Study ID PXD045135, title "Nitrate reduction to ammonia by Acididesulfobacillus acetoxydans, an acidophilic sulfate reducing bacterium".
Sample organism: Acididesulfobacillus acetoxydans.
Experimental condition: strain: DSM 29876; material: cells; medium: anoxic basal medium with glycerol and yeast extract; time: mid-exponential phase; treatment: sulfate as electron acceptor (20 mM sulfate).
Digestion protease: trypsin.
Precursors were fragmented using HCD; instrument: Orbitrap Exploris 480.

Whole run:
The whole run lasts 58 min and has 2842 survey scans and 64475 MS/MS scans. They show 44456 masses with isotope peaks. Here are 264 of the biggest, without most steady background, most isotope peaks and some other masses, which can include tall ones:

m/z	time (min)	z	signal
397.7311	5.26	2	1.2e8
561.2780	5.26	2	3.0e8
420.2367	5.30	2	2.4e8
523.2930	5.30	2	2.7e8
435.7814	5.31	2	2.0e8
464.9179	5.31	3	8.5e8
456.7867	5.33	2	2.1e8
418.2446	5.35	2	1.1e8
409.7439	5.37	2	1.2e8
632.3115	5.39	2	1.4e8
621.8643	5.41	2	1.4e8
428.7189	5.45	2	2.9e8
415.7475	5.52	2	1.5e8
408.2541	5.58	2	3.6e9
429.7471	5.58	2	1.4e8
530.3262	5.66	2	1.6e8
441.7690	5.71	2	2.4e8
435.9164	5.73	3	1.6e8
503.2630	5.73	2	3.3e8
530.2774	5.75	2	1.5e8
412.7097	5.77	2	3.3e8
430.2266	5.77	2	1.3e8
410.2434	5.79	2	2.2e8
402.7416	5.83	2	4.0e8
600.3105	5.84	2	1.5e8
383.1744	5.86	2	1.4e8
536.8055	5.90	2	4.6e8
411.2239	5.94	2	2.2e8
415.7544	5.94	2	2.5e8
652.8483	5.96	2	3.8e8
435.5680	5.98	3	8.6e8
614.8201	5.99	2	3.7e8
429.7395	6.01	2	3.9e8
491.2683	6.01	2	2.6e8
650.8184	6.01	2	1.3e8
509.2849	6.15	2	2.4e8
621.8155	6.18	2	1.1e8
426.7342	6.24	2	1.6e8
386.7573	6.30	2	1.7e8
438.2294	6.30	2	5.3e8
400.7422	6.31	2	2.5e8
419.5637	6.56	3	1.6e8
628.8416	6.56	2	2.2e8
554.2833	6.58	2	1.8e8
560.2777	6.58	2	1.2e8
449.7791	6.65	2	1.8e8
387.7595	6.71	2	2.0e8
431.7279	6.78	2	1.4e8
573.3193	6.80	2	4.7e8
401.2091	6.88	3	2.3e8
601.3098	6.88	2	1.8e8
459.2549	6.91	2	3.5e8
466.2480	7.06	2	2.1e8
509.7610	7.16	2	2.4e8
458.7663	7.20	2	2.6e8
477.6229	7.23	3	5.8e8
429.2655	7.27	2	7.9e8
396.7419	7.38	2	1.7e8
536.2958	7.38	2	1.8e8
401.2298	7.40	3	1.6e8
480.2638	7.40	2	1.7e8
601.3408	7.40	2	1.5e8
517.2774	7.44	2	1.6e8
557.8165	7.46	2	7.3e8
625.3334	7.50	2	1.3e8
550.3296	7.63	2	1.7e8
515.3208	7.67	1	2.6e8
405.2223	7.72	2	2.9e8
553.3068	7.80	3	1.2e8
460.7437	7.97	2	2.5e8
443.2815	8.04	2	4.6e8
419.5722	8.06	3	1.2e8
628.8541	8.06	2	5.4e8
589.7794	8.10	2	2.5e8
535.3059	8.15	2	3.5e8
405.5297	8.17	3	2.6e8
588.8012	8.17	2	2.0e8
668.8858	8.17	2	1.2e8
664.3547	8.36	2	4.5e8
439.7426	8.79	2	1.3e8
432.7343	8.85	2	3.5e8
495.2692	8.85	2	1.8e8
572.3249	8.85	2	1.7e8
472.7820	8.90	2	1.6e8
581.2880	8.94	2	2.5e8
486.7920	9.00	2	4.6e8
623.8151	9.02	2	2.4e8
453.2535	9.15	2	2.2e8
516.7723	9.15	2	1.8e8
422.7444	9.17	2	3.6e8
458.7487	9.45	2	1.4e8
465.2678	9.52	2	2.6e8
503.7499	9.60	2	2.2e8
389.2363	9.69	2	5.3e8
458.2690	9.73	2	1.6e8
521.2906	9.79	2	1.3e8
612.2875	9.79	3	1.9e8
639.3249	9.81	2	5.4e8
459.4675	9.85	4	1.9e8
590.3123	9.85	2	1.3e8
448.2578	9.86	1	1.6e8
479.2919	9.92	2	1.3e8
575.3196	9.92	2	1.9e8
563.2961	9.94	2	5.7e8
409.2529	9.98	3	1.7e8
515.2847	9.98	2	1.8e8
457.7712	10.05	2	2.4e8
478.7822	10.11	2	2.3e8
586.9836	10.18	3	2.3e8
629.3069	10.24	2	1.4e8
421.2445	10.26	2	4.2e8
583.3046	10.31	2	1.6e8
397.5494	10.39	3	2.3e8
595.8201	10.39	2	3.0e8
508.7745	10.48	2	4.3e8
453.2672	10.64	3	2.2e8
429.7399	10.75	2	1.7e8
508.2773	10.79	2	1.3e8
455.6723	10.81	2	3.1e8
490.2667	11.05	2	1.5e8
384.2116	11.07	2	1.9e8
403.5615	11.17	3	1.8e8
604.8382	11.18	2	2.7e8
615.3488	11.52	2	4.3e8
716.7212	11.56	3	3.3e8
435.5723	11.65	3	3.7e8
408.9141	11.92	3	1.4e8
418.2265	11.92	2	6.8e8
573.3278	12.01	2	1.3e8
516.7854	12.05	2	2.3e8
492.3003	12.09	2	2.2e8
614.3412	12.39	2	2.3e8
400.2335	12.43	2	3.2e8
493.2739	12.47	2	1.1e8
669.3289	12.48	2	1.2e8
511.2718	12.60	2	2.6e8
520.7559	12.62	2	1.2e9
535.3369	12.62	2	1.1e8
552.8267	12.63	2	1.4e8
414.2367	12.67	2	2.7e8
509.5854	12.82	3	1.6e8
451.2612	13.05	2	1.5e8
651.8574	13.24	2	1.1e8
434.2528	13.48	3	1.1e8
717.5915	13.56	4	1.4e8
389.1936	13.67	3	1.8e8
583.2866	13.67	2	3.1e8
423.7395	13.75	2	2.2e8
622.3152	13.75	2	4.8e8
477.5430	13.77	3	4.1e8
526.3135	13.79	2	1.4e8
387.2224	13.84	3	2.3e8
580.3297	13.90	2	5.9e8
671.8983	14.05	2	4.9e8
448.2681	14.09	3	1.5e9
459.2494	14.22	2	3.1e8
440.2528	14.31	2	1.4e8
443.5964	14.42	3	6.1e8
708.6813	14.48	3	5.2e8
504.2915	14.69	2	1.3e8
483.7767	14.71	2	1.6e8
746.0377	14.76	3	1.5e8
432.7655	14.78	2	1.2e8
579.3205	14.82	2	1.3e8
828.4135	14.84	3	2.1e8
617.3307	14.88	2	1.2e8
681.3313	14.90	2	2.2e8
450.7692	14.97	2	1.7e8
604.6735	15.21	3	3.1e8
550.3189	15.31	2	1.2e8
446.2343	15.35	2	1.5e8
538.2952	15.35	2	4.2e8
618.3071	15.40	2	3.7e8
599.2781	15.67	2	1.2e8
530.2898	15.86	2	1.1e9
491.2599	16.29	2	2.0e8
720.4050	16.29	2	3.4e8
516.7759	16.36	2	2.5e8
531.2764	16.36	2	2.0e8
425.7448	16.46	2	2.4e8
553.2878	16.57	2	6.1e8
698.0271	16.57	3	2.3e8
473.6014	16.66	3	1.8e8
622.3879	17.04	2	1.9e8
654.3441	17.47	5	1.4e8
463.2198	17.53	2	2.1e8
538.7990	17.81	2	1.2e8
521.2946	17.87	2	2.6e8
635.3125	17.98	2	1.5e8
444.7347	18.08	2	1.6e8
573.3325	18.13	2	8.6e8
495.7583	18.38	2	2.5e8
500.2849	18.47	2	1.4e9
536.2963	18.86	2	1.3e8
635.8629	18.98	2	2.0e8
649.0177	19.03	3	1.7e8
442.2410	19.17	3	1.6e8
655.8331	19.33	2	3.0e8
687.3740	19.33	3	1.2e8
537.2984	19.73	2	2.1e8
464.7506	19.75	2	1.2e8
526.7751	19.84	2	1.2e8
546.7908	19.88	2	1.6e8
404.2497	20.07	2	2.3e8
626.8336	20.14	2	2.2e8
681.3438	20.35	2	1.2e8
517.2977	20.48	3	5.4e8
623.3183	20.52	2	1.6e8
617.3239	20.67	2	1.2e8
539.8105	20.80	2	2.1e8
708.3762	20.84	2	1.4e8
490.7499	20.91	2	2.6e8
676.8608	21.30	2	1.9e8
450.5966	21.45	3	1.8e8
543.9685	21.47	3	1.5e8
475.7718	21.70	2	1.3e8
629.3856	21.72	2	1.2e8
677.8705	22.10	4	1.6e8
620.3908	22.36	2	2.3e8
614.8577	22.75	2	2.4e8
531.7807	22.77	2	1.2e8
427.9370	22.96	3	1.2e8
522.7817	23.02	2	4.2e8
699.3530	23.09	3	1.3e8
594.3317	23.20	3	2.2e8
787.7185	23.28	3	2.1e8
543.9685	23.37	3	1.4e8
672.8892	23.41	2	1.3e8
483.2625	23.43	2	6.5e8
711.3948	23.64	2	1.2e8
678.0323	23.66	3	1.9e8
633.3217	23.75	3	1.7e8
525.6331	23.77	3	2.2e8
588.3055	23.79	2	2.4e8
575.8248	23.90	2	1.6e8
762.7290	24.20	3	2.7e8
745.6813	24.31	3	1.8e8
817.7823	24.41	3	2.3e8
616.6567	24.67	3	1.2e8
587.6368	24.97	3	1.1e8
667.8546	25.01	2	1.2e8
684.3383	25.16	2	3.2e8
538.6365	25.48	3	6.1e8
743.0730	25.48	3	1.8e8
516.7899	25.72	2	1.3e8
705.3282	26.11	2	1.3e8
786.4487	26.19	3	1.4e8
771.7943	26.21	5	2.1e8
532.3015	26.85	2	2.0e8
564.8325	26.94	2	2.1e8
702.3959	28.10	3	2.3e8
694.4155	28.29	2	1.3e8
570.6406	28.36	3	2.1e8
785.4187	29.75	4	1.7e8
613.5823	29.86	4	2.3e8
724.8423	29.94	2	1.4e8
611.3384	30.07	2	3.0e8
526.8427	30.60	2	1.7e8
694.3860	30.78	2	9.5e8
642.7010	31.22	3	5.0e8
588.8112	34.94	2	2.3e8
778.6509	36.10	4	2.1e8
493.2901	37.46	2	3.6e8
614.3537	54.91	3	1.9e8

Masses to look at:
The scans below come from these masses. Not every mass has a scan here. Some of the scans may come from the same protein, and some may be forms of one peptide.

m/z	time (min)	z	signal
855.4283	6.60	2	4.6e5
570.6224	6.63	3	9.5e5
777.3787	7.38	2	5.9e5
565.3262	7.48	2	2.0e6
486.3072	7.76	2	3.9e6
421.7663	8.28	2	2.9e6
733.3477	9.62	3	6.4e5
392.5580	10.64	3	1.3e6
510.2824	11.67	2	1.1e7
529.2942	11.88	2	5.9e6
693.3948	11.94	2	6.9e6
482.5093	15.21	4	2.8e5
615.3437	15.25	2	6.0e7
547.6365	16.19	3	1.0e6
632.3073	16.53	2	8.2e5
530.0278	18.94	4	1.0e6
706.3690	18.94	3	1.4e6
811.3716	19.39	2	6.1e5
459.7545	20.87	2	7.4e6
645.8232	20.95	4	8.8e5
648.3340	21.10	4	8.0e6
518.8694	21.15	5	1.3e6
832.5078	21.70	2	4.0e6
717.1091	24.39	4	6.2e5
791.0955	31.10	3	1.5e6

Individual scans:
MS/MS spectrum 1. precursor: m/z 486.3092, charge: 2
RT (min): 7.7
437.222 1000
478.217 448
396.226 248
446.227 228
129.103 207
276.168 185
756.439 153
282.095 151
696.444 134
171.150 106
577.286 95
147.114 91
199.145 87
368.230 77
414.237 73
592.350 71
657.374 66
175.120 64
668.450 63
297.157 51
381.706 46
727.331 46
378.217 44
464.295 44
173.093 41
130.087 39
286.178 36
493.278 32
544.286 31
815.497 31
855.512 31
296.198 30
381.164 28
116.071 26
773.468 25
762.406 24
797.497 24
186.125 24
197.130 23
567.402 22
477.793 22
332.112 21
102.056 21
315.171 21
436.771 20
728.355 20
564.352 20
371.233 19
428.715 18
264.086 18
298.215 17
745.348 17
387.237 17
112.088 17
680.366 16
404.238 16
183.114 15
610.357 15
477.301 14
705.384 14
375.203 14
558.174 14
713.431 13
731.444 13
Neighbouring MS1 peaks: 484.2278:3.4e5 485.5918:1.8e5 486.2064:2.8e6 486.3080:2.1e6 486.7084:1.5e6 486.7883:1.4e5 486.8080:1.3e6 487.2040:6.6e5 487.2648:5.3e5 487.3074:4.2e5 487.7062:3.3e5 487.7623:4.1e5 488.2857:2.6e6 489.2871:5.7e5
Candidates, best first:
* VVVIRETR [99%]
Protein: Ribonuclease Y (rny, A0A8S0WH74)
Explained peaks: y2 = 276.168, y6-17 = 756.439, b6 = 696.444, a2 = 171.150, b2 = 199.145, y5-17 = 657.374, y1 = 175.120, a6 = 668.450, y4-17 = 544.286, y7-17 = 855.512, y6 = 773.468, b7 = 797.497, b5 = 567.402, precursor-17^2 = 477.793, Imm-E = 102.056, y7^2 = 436.771, b3 = 298.215, y6^2 = 387.237, Imm-R-17 = 112.088, precursor-18^2 = 477.301

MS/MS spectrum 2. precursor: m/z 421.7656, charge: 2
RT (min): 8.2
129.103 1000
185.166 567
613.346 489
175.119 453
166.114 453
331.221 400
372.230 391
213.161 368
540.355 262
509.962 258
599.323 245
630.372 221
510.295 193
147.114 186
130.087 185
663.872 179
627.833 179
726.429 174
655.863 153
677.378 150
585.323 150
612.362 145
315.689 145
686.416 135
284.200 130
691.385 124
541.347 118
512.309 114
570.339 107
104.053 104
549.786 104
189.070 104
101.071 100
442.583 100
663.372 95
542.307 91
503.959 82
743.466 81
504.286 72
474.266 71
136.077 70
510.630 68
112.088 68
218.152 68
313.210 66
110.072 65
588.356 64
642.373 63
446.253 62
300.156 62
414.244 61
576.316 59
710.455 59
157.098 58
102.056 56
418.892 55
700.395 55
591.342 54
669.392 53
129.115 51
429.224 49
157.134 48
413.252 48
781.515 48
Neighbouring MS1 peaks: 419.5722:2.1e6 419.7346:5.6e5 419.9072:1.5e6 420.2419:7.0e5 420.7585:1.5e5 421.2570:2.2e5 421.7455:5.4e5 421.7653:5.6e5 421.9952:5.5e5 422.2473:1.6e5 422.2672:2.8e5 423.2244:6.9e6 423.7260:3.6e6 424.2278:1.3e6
Candidates, best first:
* VLAIDRR [99%]
Protein: DNA binding domain, excisionase (DEACI_0085, A0A8S0VVH0)
Explained peaks: a2 = 185.166, y5-17 = 613.346, y1 = 175.119, y2 = 331.221, y6^2 = 372.230, b2 = 213.161, y5 = 630.372, y6-17 = 726.429, y5-18 = 612.362, y5^2 = 315.689, b3 = 284.200, b5 = 512.309, y4-17 = 542.307, y6 = 743.466, Imm-R-17 = 112.088, y2-18 = 313.210, y3 = 446.253, int(AID) = 300.156, Imm-R = 129.115, y3-17 = 429.224, precursor-17^2 = 413.252

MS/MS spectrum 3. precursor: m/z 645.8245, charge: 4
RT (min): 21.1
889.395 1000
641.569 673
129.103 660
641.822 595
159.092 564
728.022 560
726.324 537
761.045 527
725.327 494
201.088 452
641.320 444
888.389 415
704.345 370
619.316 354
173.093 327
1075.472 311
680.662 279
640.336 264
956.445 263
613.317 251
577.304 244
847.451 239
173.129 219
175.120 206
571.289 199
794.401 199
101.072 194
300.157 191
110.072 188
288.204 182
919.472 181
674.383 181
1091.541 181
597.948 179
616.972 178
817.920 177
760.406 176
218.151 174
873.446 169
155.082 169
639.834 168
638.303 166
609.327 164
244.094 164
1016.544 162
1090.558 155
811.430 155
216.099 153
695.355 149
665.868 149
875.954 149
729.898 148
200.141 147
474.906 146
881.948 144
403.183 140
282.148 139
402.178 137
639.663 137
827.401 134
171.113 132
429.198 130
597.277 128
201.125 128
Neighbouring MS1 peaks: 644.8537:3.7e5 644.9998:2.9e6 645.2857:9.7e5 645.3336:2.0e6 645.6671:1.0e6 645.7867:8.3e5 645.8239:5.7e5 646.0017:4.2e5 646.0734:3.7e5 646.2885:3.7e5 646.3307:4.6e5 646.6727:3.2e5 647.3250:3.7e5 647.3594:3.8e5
Candidates, best first:
* EAVVAAKEETMHMHNEVEKEIR [99%]
Protein: Ribonuclease Y (rny, A0A8S0WH74)
Explained peaks: precursor-17^4 = 641.569, precursor-17^4 isotope = 641.822, y18^3 = 728.022, y19^3 = 761.045, b2 = 201.088, precursor-18^4 = 641.320, y17^3 = 704.345, a2 = 173.093, y16^3 = 680.662, y15^2 = 956.445, y9^2 = 577.304, y1 = 175.120, b11-18^2 = 571.289, b3 = 300.157, Imm-H = 110.072, y2 = 288.204, y5 = 674.383, y18^2 = 1091.541, y8 = 1016.544, b3-18 = 282.148, y13^2 = 827.401
Probably mixed in: SGAWYSYNGER/2 at m/z 645.28, with b3 = 216.099, b4 = 402.178, y6 = 725.327, y7 = 888.389

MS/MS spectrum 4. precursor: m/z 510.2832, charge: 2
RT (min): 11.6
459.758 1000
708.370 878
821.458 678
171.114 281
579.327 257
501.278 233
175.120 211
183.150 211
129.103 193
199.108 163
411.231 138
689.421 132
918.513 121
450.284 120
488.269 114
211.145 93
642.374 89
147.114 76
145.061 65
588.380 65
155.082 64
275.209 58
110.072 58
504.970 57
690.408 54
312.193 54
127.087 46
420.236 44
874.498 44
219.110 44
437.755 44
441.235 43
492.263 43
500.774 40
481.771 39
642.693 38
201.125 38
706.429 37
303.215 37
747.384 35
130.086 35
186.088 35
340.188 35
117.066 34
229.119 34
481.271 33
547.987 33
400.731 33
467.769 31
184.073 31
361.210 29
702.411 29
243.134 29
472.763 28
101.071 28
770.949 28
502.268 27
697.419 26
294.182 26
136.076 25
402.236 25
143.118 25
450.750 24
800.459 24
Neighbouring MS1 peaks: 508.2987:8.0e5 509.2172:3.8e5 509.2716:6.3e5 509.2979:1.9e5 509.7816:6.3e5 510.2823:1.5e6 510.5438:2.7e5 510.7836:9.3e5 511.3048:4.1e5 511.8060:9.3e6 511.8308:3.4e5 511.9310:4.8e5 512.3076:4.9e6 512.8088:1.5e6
Candidates, best first:
* TPIEEFKR [99%]
Protein: DNA topoisomerase (ATP-hydrolyzing) (DEACI_2840, A0A8S0X065)
Explained peaks: y7^2 = 459.758, y5 = 708.370, y6 = 821.458, a2 = 171.114, y4 = 579.327, precursor-18^2 = 501.278, y1 = 175.120, int(PI-28) = 183.150, b2 = 199.108, y6^2 = 411.231, y7 = 918.513, y3 = 450.284, int(PI) = 211.145, b3 = 312.193, b4 = 441.235, y2 = 303.215, int(PIE) = 340.188, int(IE) = 243.134, b3-18 = 294.182, y7-18^2 = 450.750

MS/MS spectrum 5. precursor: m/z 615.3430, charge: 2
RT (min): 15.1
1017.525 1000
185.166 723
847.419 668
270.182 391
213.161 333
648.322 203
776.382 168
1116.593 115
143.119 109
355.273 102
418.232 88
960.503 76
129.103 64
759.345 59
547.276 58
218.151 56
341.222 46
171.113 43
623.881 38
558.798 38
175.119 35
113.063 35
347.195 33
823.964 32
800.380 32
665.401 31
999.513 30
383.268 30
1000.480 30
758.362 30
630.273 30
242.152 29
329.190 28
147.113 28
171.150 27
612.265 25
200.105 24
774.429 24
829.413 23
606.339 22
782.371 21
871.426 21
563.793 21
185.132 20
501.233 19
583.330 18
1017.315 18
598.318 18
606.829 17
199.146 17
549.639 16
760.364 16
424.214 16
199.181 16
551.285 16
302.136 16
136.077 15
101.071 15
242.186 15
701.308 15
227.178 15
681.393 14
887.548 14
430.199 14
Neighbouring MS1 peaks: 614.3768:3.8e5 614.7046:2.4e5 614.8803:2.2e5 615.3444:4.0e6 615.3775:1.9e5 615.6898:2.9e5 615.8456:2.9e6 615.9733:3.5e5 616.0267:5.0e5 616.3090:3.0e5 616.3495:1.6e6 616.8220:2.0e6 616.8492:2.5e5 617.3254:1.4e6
Candidates, best first:
* IVGIAQTEAEAK [99%]
Protein: Ribonuclease Y (rny, A0A8S0WH74)
Explained peaks: y10 = 1017.525, a2 = 185.166, y8 = 847.419, b3 = 270.182, b2 = 213.161, y6 = 648.322, y7 = 776.382, y11 = 1116.593, int(GI-28) = 143.119, a4 = 355.273, y4 = 418.232, y9 = 960.503, y1-18 = 129.103, y5 = 547.276, y2 = 218.151, int(VGIA) = 341.222, int(GI) = 171.113, y11^2 = 558.798, y3 = 347.195, b7-18 = 665.401, y10-18 = 999.513, b4 = 383.268, int(GIA) = 242.152, y1 = 147.113, int(AQ) = 200.105, y8-18 = 829.413, precursor-18^2 = 606.339, precursor-17^2 = 606.829, y8^2 = 424.214, int(TEA) = 302.136, Imm-Q = 101.071, a3 = 242.186

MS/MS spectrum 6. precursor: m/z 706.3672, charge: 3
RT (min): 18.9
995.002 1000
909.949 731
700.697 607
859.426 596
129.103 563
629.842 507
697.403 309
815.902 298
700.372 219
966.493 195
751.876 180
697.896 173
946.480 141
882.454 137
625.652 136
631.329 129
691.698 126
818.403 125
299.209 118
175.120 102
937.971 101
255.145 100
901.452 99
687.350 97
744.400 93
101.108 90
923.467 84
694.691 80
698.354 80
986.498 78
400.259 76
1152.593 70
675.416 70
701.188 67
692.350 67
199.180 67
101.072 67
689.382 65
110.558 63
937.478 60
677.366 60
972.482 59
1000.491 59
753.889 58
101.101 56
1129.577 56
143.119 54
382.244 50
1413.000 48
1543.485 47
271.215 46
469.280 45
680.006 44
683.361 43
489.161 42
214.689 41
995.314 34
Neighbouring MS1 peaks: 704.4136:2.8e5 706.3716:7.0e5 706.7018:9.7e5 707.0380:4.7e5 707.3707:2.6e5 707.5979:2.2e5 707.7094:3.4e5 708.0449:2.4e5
Candidates, best first:
* KGITSQEDLMNRINTGSPR [99%]
Protein: Uncharacterized protein (DEACI_1135, A0A8S0WF03)
Explained peaks: y18^2 = 995.002, y16^2 = 909.949, precursor-17^3 = 700.697, b8 = 859.426, y11^2 = 629.842, y14^2 = 815.902, precursor-18^3 = 700.372, y17^2 = 966.493, y13^2 = 751.876, y6 = 631.329, b3 = 299.209, y1 = 175.120, y2-17 = 255.145, b12^2 = 687.350, b7 = 744.400, a1 = 101.108, b17^2 = 923.467, y18-17^2 = 986.498, b4 = 400.259, Imm-Q = 101.072, b4-18 = 382.244, a3 = 271.215, b5-18 = 469.280

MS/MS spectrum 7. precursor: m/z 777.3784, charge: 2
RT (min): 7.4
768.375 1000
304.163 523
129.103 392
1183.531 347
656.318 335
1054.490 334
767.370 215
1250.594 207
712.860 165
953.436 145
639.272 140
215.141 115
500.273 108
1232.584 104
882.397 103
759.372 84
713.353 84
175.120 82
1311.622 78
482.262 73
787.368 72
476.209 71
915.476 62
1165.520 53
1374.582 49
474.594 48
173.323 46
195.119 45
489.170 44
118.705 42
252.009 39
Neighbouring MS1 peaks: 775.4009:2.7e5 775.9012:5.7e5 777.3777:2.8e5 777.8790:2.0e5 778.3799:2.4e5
Candidates, best first:
* ELKETADKYGDER [99%]
Protein: DNA topoisomerase (ATP-hydrolyzing) (DEACI_2840, A0A8S0X065)
Explained peaks: precursor-18^2 = 768.375, y2 = 304.163, y10 = 1183.531, y11^2 = 656.318, y9 = 1054.490, y6 = 767.370, b11 = 1250.594, y12^2 = 712.860, y8 = 953.436, y5 = 639.272, a2 = 215.141, b4 = 500.273, b11-18 = 1232.584, y7 = 882.397, y1 = 175.120, y11 = 1311.622, b4-18 = 482.262, y4 = 476.209, b8 = 915.476, y10-18 = 1165.520

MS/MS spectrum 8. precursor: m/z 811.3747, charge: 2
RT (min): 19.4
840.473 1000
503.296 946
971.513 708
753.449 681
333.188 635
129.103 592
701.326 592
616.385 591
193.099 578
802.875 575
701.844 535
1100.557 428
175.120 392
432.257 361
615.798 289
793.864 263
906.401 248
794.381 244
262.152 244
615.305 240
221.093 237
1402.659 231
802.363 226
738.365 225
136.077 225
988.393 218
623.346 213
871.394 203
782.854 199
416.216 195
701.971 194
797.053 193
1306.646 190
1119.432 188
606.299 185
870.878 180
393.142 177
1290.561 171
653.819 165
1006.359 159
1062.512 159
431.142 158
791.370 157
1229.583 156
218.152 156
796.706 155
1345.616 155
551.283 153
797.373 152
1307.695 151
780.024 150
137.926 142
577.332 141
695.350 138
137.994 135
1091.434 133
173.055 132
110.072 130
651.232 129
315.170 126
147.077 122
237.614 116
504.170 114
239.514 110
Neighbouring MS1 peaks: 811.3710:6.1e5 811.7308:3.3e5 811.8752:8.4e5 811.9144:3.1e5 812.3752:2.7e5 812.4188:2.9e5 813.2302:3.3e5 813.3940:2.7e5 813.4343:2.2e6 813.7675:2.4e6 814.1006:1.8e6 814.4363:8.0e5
Candidates, best first:
* GYGDEEMSHLAVASR [99%]
Protein: DNA binding domain, excisionase (DEACI_0085, A0A8S0VVH0)
Explained peaks: y8 = 840.473, y5 = 503.296, y9 = 971.513, y7 = 753.449, y3 = 333.188, y13^2 = 701.326, y6 = 616.385, a2 = 193.099, y10 = 1100.557, y1 = 175.120, y4 = 432.257, y2 = 262.152, y11^2 = 615.305, b2 = 221.093, precursor-18^2 = 802.363, Imm-Y = 136.077, y14^2 = 782.854, b10 = 1119.432, y11-18^2 = 606.299, b4 = 393.142, b9 = 1006.359, int(GDEE) = 431.142, y11 = 1229.583, int(GD) = 173.055, Imm-H = 110.072, b6 = 651.232, b5-18 = 504.170

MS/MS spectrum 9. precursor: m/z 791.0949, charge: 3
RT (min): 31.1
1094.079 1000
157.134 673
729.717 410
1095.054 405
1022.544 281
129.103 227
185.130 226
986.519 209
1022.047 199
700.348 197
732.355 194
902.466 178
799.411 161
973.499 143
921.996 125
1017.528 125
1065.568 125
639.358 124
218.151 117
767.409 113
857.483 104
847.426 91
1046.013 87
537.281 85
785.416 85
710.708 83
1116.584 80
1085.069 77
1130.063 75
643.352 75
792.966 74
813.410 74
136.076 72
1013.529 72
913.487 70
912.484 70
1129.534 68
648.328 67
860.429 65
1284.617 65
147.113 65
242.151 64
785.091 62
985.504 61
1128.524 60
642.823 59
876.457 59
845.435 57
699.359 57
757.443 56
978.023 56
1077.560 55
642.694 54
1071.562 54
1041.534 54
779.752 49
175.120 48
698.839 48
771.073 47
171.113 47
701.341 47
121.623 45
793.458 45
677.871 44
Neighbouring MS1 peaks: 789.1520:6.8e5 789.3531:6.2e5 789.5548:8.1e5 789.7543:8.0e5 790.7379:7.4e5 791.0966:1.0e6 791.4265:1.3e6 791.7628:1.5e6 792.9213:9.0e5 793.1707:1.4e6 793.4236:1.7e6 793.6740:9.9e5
Compared with scan 5, the neutral mass is about 1141.59 Da heavier. The peaks in common include that scan's y1, y2, y6, y8, y10 and y11.
Candidates, best first:
* AIGSAEEEAKRIVGIAQTEAEAK [99%]
Protein: Ribonuclease Y (rny, A0A8S0WH74)
Explained peaks: y21^2 = 1094.079, a2 = 157.134, y21^3 = 729.717, y19^2 isotope = 1022.544, y1-18 = 129.103, b2 = 185.130, y18^2 = 986.519, y19^2 = 1022.047, y17^2 = 921.996, y10 = 1017.528, y20^2 = 1065.568, y2 = 218.151, y22^3 = 767.409, y16^2 = 857.483, y8 = 847.426, precursor-17^3 = 785.416, y20^3 = 710.708, y11 = 1116.584, y21-18^2 = 1085.069, y15^2 = 792.966, y19-17^2 = 1013.529, y17-17^2 = 913.487, y6 = 648.328, y1 = 147.113, b3 = 242.151, precursor-18^3 = 785.091, y14^2 = 757.443, y18-17^2 = 978.023, b21^2 = 1077.560, b13^2 = 677.871
Probably mixed in: GIKFQNGDPLTADDVVYTFNR/3 at m/z 790.73, with b2 = 171.113, y1 = 175.120, y4 = 537.281, y5 = 700.348, y6 = 799.411, b8 = 860.429

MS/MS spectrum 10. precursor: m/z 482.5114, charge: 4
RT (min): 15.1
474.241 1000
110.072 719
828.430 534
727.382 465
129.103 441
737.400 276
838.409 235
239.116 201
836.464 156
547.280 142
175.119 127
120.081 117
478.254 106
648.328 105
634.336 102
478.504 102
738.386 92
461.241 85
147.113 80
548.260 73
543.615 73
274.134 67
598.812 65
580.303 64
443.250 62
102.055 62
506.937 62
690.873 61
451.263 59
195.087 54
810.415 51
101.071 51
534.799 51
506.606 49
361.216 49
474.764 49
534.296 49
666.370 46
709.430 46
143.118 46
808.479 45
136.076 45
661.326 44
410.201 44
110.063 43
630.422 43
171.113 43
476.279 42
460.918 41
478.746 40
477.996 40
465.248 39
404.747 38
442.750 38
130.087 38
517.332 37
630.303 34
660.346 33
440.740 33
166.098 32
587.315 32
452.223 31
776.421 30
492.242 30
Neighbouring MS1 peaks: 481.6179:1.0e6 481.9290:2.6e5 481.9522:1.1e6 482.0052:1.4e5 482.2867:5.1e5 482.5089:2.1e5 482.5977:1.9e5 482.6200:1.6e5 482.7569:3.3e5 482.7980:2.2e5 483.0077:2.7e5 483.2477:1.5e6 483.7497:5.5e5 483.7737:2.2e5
Candidates, best first:
* QGLE[Dehydrated]HLAEKYKTGESVR [85%]
* none of these [15%]
Protein: Acetylornithine aminotransferase (argD, A0A8S0W224)
Explained peaks: Imm-H = 110.072, y5 = 547.280, y1 = 175.119, precursor-17^4 = 478.254, y6 = 648.328, y11^2 = 634.336, precursor-17^4 isotope = 478.504, y8-18^2 = 461.241, y14^3 = 543.615, b5^2 = 274.134, y10^2 = 598.812, Imm-E = 102.055, y13^3 isotope = 506.937, b12^2 = 690.873, a1 = 101.071, y9^2 isotope = 534.799, y13^3 = 506.606, y3 = 361.216, y9^2 = 534.296, Imm-Y = 136.076, b4 = 410.201, b12^3 = 460.918, precursor-18^4 = 477.996, b6 = 660.346, y7 = 776.421, int(AEKY) = 492.242

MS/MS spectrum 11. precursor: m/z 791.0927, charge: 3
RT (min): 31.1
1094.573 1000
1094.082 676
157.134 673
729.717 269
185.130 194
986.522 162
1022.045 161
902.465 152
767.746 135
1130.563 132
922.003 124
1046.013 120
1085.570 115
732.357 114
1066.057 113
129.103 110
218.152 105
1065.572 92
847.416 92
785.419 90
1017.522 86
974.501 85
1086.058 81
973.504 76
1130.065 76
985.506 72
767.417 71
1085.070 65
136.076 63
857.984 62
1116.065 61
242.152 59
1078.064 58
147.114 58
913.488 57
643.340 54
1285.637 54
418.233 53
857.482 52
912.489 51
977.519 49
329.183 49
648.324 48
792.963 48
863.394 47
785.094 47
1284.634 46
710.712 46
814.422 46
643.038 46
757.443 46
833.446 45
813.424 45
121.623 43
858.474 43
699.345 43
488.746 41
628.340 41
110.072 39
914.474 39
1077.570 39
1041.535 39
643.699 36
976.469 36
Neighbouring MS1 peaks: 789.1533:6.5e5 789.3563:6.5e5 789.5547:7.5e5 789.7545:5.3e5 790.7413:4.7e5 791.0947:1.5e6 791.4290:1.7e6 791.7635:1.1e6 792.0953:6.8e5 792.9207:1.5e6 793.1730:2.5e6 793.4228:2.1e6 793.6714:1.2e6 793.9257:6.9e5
Same precursor as scan 9 and at about the same time. The peaks in common include scan 9's y17^2, y18^2, y19^2, y20^2, y20^3, y21^2, y21^3 and y22^3.
Candidates, best first:
* AIGSAEEEAKRIVGIAQTEAEAK [99%]
Protein: Ribonuclease Y (rny, A0A8S0WH74)
Explained peaks: y21^2 = 1094.082, a2 = 157.134, y21^3 = 729.717, b2 = 185.130, y18^2 = 986.522, y19^2 = 1022.045, y22^3 isotope = 767.746, y17^2 = 922.003, y21-17^2 = 1085.570, y1-18 = 129.103, y2 = 218.152, y20^2 = 1065.572, y8 = 847.416, precursor-17^3 = 785.419, y10 = 1017.522, y22^3 = 767.417, y21-18^2 = 1085.070, y16^2 isotope = 857.984, b3 = 242.152, b21^2 isotope = 1078.064, y1 = 147.114, y17-17^2 = 913.488, y4 = 418.233, y16^2 = 857.482, b19^2 = 977.519, b4 = 329.183, y6 = 648.324, y15^2 = 792.963, precursor-18^3 = 785.094, y20^3 = 710.712, y14^2 = 757.443, b12^2 = 628.340, b21^2 = 1077.570
Probably mixed in: ASDVVRGQVEQDLAGLGEEELR/3 at m/z 790.74, with y6 = 732.357, b8 = 813.424, y8 = 902.465, b9 = 912.489, y9 = 973.504, b10 = 1041.535, b12 = 1284.634

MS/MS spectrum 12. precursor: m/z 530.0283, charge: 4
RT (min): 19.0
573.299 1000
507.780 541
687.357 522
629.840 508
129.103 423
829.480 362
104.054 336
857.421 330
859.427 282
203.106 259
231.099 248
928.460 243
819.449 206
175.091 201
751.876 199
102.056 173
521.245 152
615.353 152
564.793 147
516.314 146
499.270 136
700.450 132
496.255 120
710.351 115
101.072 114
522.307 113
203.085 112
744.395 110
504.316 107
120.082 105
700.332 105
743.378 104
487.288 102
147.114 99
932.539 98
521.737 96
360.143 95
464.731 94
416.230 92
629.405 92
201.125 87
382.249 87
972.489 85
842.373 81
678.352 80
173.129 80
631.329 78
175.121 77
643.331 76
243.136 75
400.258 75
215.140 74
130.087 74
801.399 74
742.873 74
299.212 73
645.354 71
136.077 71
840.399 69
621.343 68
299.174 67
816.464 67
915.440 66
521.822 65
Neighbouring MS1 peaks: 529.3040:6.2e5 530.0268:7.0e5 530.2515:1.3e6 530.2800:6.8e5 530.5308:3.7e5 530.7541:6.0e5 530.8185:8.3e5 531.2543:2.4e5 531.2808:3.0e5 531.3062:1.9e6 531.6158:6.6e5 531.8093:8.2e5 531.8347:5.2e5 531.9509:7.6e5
Same neutral mass as scan 6, in a different charge state and at about the same time. Shared peaks include scan 6's b4, b7, b8, b12^2, y1, y6, y11^2 and y13^2.
Candidates, best first:
* KGITSQEDLMNRINTGSPR [99%]
Protein: Uncharacterized protein (DEACI_1135, A0A8S0WF03)
Explained peaks: y10^2 = 573.299, y9^2 = 507.780, b12^2 = 687.357, y11^2 = 629.840, Imm-M = 104.054, b8 = 859.427, y13^2 = 751.876, Imm-E = 102.056, b6 = 615.353, y10-17^2 = 564.793, y5-18 = 499.270, b13^3 = 496.255, Imm-Q = 101.072, b7 = 744.395, y13-17^2 = 743.378, b5 = 487.288, y4 = 416.230, b4-18 = 382.249, b9 = 972.489, b12-18^2 = 678.352, y6 = 631.329, y1 = 175.121, b4 = 400.258, int(IT) = 215.140, y13-18^2 = 742.873, b3 = 299.212, y11-17^2 = 621.343, b6-18^2 = 299.174

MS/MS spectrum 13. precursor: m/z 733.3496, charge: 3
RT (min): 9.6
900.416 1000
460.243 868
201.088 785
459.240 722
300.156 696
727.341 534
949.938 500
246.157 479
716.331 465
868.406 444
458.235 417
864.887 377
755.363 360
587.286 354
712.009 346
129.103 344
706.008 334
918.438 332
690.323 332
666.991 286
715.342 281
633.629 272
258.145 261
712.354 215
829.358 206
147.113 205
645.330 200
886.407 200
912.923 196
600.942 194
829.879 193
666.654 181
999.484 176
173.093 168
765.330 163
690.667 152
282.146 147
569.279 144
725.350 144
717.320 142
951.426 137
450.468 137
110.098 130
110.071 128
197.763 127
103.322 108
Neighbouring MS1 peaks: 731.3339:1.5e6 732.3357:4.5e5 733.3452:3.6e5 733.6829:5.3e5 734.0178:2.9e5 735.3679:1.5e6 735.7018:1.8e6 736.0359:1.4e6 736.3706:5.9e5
Against scan 3, this peptide measures about 382.24 Da lighter. Recurring here: that scan's b2 and b3. Moved by the same mass, divided by the ion's charge: scan 3's y15^2 to 765.330 (y12^2 here), y18^2 to 900.416 (y15^2 here), y19^3 to 633.629 (y16^3 here).
Candidates, best first:
* EAVVAAKEETM[Oxidation]HMHNEVEK [90%]
* EAVVAAKEETMHM[Oxidation]HNEVEK [5%]
Protein: Ribonuclease Y (rny, A0A8S0WH74)
Explained peaks, taking the likeliest candidate: y15^2 = 900.416, b2 = 201.088, b3 = 300.156, precursor-18^3 = 727.341, y16^2 = 949.938, y7-18 = 868.406, y14^2 = 864.887, y6 = 755.363, y1-18 = 129.103, y17^3 isotope = 666.991, y16^3 = 633.629, y2-18 = 258.145, y13^2 = 829.358, y1 = 147.113, y7 = 886.407, y17^3 = 666.654, y17^2 = 999.484, a2 = 173.093, y12^2 = 765.330, b3-18 = 282.146, Imm-H = 110.071

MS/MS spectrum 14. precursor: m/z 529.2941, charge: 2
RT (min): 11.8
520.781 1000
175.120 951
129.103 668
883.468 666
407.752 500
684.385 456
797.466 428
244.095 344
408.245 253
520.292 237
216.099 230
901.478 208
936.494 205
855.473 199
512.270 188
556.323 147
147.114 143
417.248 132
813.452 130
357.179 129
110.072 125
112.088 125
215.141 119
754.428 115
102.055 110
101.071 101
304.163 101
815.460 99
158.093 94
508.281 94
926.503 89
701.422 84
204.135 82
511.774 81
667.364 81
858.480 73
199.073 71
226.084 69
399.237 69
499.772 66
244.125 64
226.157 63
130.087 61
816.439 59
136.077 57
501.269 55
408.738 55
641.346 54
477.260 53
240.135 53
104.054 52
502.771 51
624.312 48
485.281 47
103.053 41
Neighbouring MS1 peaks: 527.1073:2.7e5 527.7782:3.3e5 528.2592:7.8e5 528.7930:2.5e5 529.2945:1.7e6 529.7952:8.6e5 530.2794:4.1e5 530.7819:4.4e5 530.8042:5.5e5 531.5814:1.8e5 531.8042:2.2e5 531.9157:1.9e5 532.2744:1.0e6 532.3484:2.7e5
Candidates, best first:
* NELQRLER [95%]
Protein: Ribonuclease Y (rny, A0A8S0WH74)
Explained peaks: precursor-17^2 = 520.781, y1 = 175.120, b7 = 883.468, y6^2 = 407.752, y5-17 = 684.385, y6-17 = 797.466, b2 = 244.095, precursor-18^2 = 520.292, a2 = 216.099, a7 = 855.473, y4-17 = 556.323, y3 = 417.248, b3 = 357.179, Imm-R-17 = 112.088, b6 = 754.428, Imm-E = 102.055, Imm-Q = 101.071, y2 = 304.163, y1-17 = 158.093, y7-17 = 926.503, b2-18 = 226.084, y3-18 = 399.237, b5 = 641.346, b5-17 = 624.312

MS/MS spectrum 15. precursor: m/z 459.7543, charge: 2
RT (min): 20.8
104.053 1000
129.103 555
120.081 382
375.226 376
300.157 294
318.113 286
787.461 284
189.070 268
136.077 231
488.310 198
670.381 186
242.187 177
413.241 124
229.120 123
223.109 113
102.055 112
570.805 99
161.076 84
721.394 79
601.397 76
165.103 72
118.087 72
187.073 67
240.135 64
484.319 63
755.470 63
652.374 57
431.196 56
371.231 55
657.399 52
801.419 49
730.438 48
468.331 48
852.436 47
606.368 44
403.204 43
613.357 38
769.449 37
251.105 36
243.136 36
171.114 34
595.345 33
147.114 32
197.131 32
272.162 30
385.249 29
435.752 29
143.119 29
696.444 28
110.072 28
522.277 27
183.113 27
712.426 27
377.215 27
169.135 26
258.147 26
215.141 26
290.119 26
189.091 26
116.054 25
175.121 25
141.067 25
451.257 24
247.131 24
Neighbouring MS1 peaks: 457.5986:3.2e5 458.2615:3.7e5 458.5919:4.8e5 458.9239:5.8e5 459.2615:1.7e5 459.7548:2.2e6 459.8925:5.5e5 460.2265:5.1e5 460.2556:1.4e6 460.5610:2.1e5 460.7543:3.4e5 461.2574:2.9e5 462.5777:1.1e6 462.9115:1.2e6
Candidates, best first:
* MGEIIKEV [99%]
Protein: DNA binding domain, excisionase (DEACI_0085, A0A8S0VVH0)
Explained peaks: Imm-M = 104.053, y3 = 375.226, int(GEI) = 300.157, b3 = 318.113, y7 = 787.461, b2 = 189.070, y4 = 488.310, int(IK) = 242.187, int(GEII) = 413.241, y2-18 = 229.120, Imm-E = 102.055, a2 = 161.076, y5 = 601.397, y1 = 118.087, int(GE) = 187.073, int(KE-18) = 240.135, int(EIIK) = 484.319, b4 = 431.196, int(IKE) = 371.231, b7 = 801.419, y6 = 730.438, a4 = 403.204, y7-18 = 769.449, int(EI) = 243.136, y6-18 = 712.426, int(KE) = 258.147, int(EI-28) = 215.141, a3 = 290.119, y2 = 247.131

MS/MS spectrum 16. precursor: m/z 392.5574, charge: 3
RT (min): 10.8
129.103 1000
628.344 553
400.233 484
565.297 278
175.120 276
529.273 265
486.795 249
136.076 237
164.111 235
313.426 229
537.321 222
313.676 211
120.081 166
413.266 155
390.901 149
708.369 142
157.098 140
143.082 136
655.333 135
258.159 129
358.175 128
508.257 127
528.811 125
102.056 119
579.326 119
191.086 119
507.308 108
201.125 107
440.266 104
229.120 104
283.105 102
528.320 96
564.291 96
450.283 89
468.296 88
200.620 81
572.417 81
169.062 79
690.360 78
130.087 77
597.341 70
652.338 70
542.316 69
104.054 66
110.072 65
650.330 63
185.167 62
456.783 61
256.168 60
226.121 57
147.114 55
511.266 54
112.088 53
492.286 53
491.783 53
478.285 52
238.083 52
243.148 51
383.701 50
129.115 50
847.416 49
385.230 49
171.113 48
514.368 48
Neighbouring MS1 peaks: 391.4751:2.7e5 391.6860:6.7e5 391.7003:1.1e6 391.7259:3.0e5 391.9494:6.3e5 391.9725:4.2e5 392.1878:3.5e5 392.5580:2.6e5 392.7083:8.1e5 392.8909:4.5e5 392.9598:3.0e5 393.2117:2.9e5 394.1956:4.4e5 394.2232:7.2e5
Against scan 4, the neutral mass is about 156.10 Da heavier. Recurring here: scan 4's y1, y3, y4 and y5. Shifted by that mass: scan 4's b3 to 468.296 (b4 here), b4 to 597.341 (b5 here).
Candidates, best first:
* RTPIEEFKR [90%]
Protein: DNA topoisomerase (ATP-hydrolyzing) (DEACI_2840, A0A8S0X065)
Explained peaks: y1 = 175.120, Imm-F = 120.081, y5 = 708.369, b2 = 258.159, Imm-E = 102.056, y4 = 579.326, y3 = 450.283, b4 = 468.296, y5-18 = 690.360, b5 = 597.341, Imm-R-17 = 112.088, a1 = 129.115

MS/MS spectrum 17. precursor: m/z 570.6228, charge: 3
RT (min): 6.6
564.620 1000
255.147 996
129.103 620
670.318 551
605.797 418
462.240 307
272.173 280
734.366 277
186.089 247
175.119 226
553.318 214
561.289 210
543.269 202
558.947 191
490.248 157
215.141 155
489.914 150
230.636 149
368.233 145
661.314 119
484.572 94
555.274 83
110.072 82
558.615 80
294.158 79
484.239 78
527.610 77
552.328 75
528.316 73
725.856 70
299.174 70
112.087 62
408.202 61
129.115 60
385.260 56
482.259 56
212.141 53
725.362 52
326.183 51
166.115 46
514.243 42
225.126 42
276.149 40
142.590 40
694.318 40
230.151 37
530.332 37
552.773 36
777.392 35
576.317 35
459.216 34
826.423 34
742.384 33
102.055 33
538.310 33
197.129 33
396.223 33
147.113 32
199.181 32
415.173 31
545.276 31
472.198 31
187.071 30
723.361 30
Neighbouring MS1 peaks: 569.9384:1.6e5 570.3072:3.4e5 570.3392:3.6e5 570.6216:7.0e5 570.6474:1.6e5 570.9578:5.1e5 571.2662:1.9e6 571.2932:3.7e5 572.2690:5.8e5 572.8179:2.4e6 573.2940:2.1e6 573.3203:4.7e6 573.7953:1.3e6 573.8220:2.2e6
Candidates, best first:
* ELKETADKYGDERR [99%]
Protein: DNA topoisomerase (ATP-hydrolyzing) (DEACI_2840, A0A8S0X065)
Explained peaks: precursor-18^3 = 564.620, y11^2 = 670.318, y10^2 = 605.797, y7^2 = 462.240, y12^2 = 734.366, y1 = 175.119, y12^3 isotope = 490.248, a2 = 215.141, y12^3 = 489.914, y3^2 = 230.636, y11-18^2 = 661.314, y9^2 = 555.274, y13^3 = 527.610, y12-17^2 = 725.856, Imm-R-17 = 112.087, Imm-R = 129.115, b4-18 = 482.259, y12-18^2 = 725.362, y2^2 = 166.115, b2-18 = 225.126, a1 = 102.055, int(AD) = 187.071

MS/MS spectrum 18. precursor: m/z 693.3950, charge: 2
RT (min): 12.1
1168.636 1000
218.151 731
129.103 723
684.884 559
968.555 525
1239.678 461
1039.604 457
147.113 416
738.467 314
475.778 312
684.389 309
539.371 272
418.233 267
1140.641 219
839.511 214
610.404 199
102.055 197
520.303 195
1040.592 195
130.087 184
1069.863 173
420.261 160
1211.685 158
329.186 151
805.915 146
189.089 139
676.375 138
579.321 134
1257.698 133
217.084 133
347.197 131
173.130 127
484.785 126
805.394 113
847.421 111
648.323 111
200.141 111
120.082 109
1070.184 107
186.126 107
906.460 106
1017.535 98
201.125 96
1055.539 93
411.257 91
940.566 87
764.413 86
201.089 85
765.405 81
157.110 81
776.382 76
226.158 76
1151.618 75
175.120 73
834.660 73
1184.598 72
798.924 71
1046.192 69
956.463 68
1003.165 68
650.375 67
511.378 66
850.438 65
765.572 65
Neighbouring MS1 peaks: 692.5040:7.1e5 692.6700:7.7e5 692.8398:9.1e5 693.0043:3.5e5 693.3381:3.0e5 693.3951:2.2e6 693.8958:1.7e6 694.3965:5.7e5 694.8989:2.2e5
Relative to scan 5, the neutral mass is about 156.10 Da heavier. Shared peaks include scan 5's y1, y2, y3, y4, y6, y7, y8 and y10. Moved by the same mass: scan 5's b4 to 539.371 (b5 here).
Candidates, best first:
* RIVGIAQTEAEAK [99%]
Protein: Ribonuclease Y (rny, A0A8S0WH74)
Explained peaks: b11 = 1168.636, y2 = 218.151, y1-18 = 129.103, precursor-17^2 = 684.884, b9 = 968.555, b12 = 1239.678, b10 = 1039.604, y1 = 147.113, b7 = 738.467, b9-18^2 = 475.778, precursor-18^2 = 684.389, b5 = 539.371, y4 = 418.233, a11 = 1140.641, b8 = 839.511, b6 = 610.404, Imm-E = 102.055, b10^2 = 520.303, y1-17 = 130.087, b8^2 = 420.261, y12-18 = 1211.685, y3-18 = 329.186, y3 = 347.197, b9^2 = 484.785, y8 = 847.421, y6 = 648.323, y2-18 = 200.141, y10 = 1017.535, y2-17 = 201.125, b8-18^2 = 411.257, a9 = 940.566, int(EA) = 201.089, y7 = 776.382, b11-17 = 1151.618, a5 = 511.378

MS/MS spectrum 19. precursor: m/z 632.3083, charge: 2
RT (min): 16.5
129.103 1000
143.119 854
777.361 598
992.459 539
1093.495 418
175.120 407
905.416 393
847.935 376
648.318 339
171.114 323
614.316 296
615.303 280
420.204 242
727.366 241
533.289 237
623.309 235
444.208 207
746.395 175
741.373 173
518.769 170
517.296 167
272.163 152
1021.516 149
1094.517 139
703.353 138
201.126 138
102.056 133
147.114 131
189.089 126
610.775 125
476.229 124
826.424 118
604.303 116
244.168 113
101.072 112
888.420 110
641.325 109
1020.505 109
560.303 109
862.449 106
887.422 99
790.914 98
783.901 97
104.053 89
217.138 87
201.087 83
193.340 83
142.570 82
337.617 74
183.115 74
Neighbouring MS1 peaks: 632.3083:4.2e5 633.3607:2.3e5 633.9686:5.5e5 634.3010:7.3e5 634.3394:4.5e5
Candidates, best first:
* GITSQEDLMNR [99%]
Protein: Uncharacterized protein (DEACI_1135, A0A8S0WF03)
Explained peaks: a2 = 143.119, y6 = 777.361, y8 = 992.459, y9 = 1093.495, y1 = 175.120, y7 = 905.416, y5 = 648.318, b2 = 171.114, y3 = 420.204, y4 = 533.289, precursor-18^2 = 623.309, y7-18^2 = 444.208, b3 = 272.163, Imm-E = 102.056, int(TS) = 189.089, a3 = 244.168, Imm-Q = 101.072, y7-18 isotope = 888.420, y7-18 = 887.422, Imm-M = 104.053

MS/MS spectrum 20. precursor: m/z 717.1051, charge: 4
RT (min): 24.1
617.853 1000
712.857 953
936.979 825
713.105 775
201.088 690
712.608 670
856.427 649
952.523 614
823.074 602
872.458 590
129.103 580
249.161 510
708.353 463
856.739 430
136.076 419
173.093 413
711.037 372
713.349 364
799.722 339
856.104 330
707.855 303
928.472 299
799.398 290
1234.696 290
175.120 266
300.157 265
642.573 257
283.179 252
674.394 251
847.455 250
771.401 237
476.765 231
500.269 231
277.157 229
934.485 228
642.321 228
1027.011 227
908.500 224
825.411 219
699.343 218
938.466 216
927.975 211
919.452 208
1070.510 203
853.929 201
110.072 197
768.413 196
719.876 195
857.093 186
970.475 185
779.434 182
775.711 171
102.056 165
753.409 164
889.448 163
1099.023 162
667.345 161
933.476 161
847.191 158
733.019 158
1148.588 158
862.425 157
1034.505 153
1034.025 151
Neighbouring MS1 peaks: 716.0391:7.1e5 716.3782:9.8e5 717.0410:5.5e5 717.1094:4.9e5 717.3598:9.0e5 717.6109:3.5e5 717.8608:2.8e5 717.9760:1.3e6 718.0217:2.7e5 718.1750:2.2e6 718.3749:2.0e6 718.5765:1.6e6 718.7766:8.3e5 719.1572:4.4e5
Compared with scan 3, this peptide measures about 285.12 Da heavier. Shared peaks include that scan's b2, b3 and y1. Shifted by that mass, divided by the ion's charge: scan 3's y9^2 to 719.876 (y11^2 here), y15^2 to 1099.023 (y17^2 here), y16^3 to 775.711 (y18^3 here), y17^3 to 799.398 (y19^3 here), y18^3 to 823.074 (y20^3 here).
Candidates, best first:
* EAVVAAKEETMHMHNEVEKEIRER [90%]
Protein: Ribonuclease Y (rny, A0A8S0WH74)
Explained peaks: precursor-17^4 = 712.857, precursor-17^4 isotope = 713.105, b2 = 201.088, precursor-18^4 = 712.608, y20^3 = 823.074, a2 = 173.093, y21^3 = 856.104, y19^3 = 799.398, y1 = 175.120, b3 = 300.157, y21^4 isotope = 642.573, y21^4 = 642.321, y14^2 = 919.452, y13^2 = 853.929, Imm-H = 110.072, y11^2 = 719.876, y18^3 = 775.711, a1 = 102.056, y17^2 = 1099.023, y17^3 = 733.019, y16^2 = 1034.505

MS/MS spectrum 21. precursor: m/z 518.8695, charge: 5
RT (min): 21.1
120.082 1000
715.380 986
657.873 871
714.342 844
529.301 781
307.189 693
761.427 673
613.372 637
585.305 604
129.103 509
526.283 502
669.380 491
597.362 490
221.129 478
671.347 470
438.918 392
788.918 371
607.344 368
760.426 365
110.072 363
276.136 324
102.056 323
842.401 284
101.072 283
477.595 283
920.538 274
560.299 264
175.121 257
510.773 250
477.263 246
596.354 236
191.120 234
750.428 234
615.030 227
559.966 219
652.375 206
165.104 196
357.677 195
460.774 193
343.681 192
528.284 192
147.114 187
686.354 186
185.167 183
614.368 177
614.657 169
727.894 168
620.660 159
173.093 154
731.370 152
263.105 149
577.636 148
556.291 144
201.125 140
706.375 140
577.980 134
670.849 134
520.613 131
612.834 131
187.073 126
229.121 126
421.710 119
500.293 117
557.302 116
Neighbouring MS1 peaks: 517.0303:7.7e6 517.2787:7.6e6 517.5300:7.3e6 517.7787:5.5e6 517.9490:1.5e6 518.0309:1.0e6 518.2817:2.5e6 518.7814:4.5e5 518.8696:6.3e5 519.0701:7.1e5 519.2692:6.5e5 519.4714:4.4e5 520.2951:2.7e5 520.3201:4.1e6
Candidates, best first:
* IREEGEQATFDTGVHGLHPELVR [99%]
Protein: Ribonuclease Y (rny, A0A8S0WH74)
Explained peaks: Imm-F = 120.082, y13^2 = 715.380, y12^2 = 657.873, b6 = 714.342, y9^2 = 529.301, y5^2 = 307.189, y5 = 613.372, b5 = 585.305, y14^3 = 526.283, y12^3 = 438.918, y14^2 = 788.918, y11^2 = 607.344, Imm-H = 110.072, Imm-E = 102.056, b7 = 842.401, Imm-Q = 101.072, y13^3 isotope = 477.595, y8 = 920.538, y15^3 isotope = 560.299, y1 = 175.121, y13^3 = 477.263, y5-17 = 596.354, b3-18^2 = 191.120, y6 = 750.428, y15^3 = 559.966, b6^2 = 357.677, y8^2 = 460.774, b4 = 528.284, a6 = 686.354, int(AT) = 173.093, y20^3 = 731.370, int(FD) = 263.105, y13-18^2 = 706.375, int(EG) = 187.073, b7^2 = 421.710

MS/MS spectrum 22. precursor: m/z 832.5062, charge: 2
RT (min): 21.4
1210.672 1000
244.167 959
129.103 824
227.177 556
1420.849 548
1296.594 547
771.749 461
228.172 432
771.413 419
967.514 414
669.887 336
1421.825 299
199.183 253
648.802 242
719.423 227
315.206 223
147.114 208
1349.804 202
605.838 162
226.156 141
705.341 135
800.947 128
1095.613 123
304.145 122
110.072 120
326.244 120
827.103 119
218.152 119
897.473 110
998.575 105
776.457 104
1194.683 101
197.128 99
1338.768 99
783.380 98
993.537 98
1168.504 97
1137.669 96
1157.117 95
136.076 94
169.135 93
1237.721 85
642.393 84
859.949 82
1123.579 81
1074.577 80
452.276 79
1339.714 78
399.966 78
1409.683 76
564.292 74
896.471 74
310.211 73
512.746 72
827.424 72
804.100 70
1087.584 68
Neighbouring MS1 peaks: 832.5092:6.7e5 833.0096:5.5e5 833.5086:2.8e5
Candidates, best first:
* IIVKPDKIDDVLAPK [99%]
Protein: Ribonuclease Y (rny, A0A8S0WH74)
Explained peaks: y11 = 1210.672, y2 = 244.167, y1-18 = 129.103, b2 = 227.177, b13 = 1420.849, int(VK) = 228.172, y12^2 = 669.887, a2 = 199.183, y13^2 = 719.423, y3 = 315.206, y1 = 147.114, b12 = 1349.804, y11^2 = 605.838, y2-18 = 226.156, y10-18 = 1095.613, b3 = 326.244, y12 = 1338.768, b10 = 1137.669, y6 = 642.393

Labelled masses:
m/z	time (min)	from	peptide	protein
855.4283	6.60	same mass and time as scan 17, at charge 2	ELKETADKYGDERR	DNA topoisomerase (ATP-hydrolyzing) (A0A8S0X065)
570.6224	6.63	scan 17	ELKETADKYGDERR	DNA topoisomerase (ATP-hydrolyzing) (A0A8S0X065)
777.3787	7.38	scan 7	ELKETADKYGDER	DNA topoisomerase (ATP-hydrolyzing) (A0A8S0X065)
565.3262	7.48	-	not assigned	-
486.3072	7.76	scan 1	VVVIRETR	rny
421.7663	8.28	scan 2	VLAIDRR	DNA binding domain, excisionase (A0A8S0VVH0)
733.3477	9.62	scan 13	EAVVAAKEETM[Oxidation]HMHNEVEK (site uncertain)	rny
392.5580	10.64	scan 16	RTPIEEFKR	DNA topoisomerase (ATP-hydrolyzing) (A0A8S0X065)
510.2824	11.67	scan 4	TPIEEFKR	DNA topoisomerase (ATP-hydrolyzing) (A0A8S0X065)
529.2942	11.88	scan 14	NELQRLER	rny
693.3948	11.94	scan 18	RIVGIAQTEAEAK	rny
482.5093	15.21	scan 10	QGLE[Dehydrated]HLAEKYKTGESVR	argD
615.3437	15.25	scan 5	IVGIAQTEAEAK	rny
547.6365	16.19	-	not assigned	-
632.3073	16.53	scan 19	GITSQEDLMNR	Uncharacterized protein (A0A8S0WF03)
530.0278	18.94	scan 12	KGITSQEDLMNRINTGSPR	Uncharacterized protein (A0A8S0WF03)
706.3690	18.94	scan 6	KGITSQEDLMNRINTGSPR	Uncharacterized protein (A0A8S0WF03)
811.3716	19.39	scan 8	GYGDEEMSHLAVASR	DNA binding domain, excisionase (A0A8S0VVH0)
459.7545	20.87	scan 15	MGEIIKEV	DNA binding domain, excisionase (A0A8S0VVH0)
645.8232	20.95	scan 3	EAVVAAKEETMHMHNEVEKEIR	rny
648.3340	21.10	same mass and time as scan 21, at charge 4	IREEGEQATFDTGVHGLHPELVR	rny
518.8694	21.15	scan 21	IREEGEQATFDTGVHGLHPELVR	rny
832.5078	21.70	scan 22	IIVKPDKIDDVLAPK	rny
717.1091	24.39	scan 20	EAVVAAKEETMHMHNEVEKEIRER	rny
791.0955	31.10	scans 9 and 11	AIGSAEEEAKRIVGIAQTEAEAK	rny

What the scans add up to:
- Scans 1, 3, 5, 9, 11, 13, 14, 18, 20, 21 and 22: 10 peptides of Ribonuclease Y (rny, A0A8S0WH74). These scans cover residues 35-57, 60-83, 85-92, 295-317, 468-482 and 503-510 of its 516 residues.
- Scans 2, 8 and 15: 3 peptides of DNA binding domain, excisionase (DEACI_0085, A0A8S0VVH0). These scans cover residues 211-217, 221-235 and 308-315 of its 315 residues.
- Scans 4, 7, 16 and 17: 4 peptides of DNA topoisomerase (ATP-hydrolyzing) (DEACI_2840, A0A8S0X065). These scans cover residues 470-483 and 747-755 of its 831 residues.
- Scans 6, 12 and 19: 2 peptides of Uncharacterized protein (DEACI_1135, A0A8S0WF03). These scans cover residues 45-63 of its 70 residues.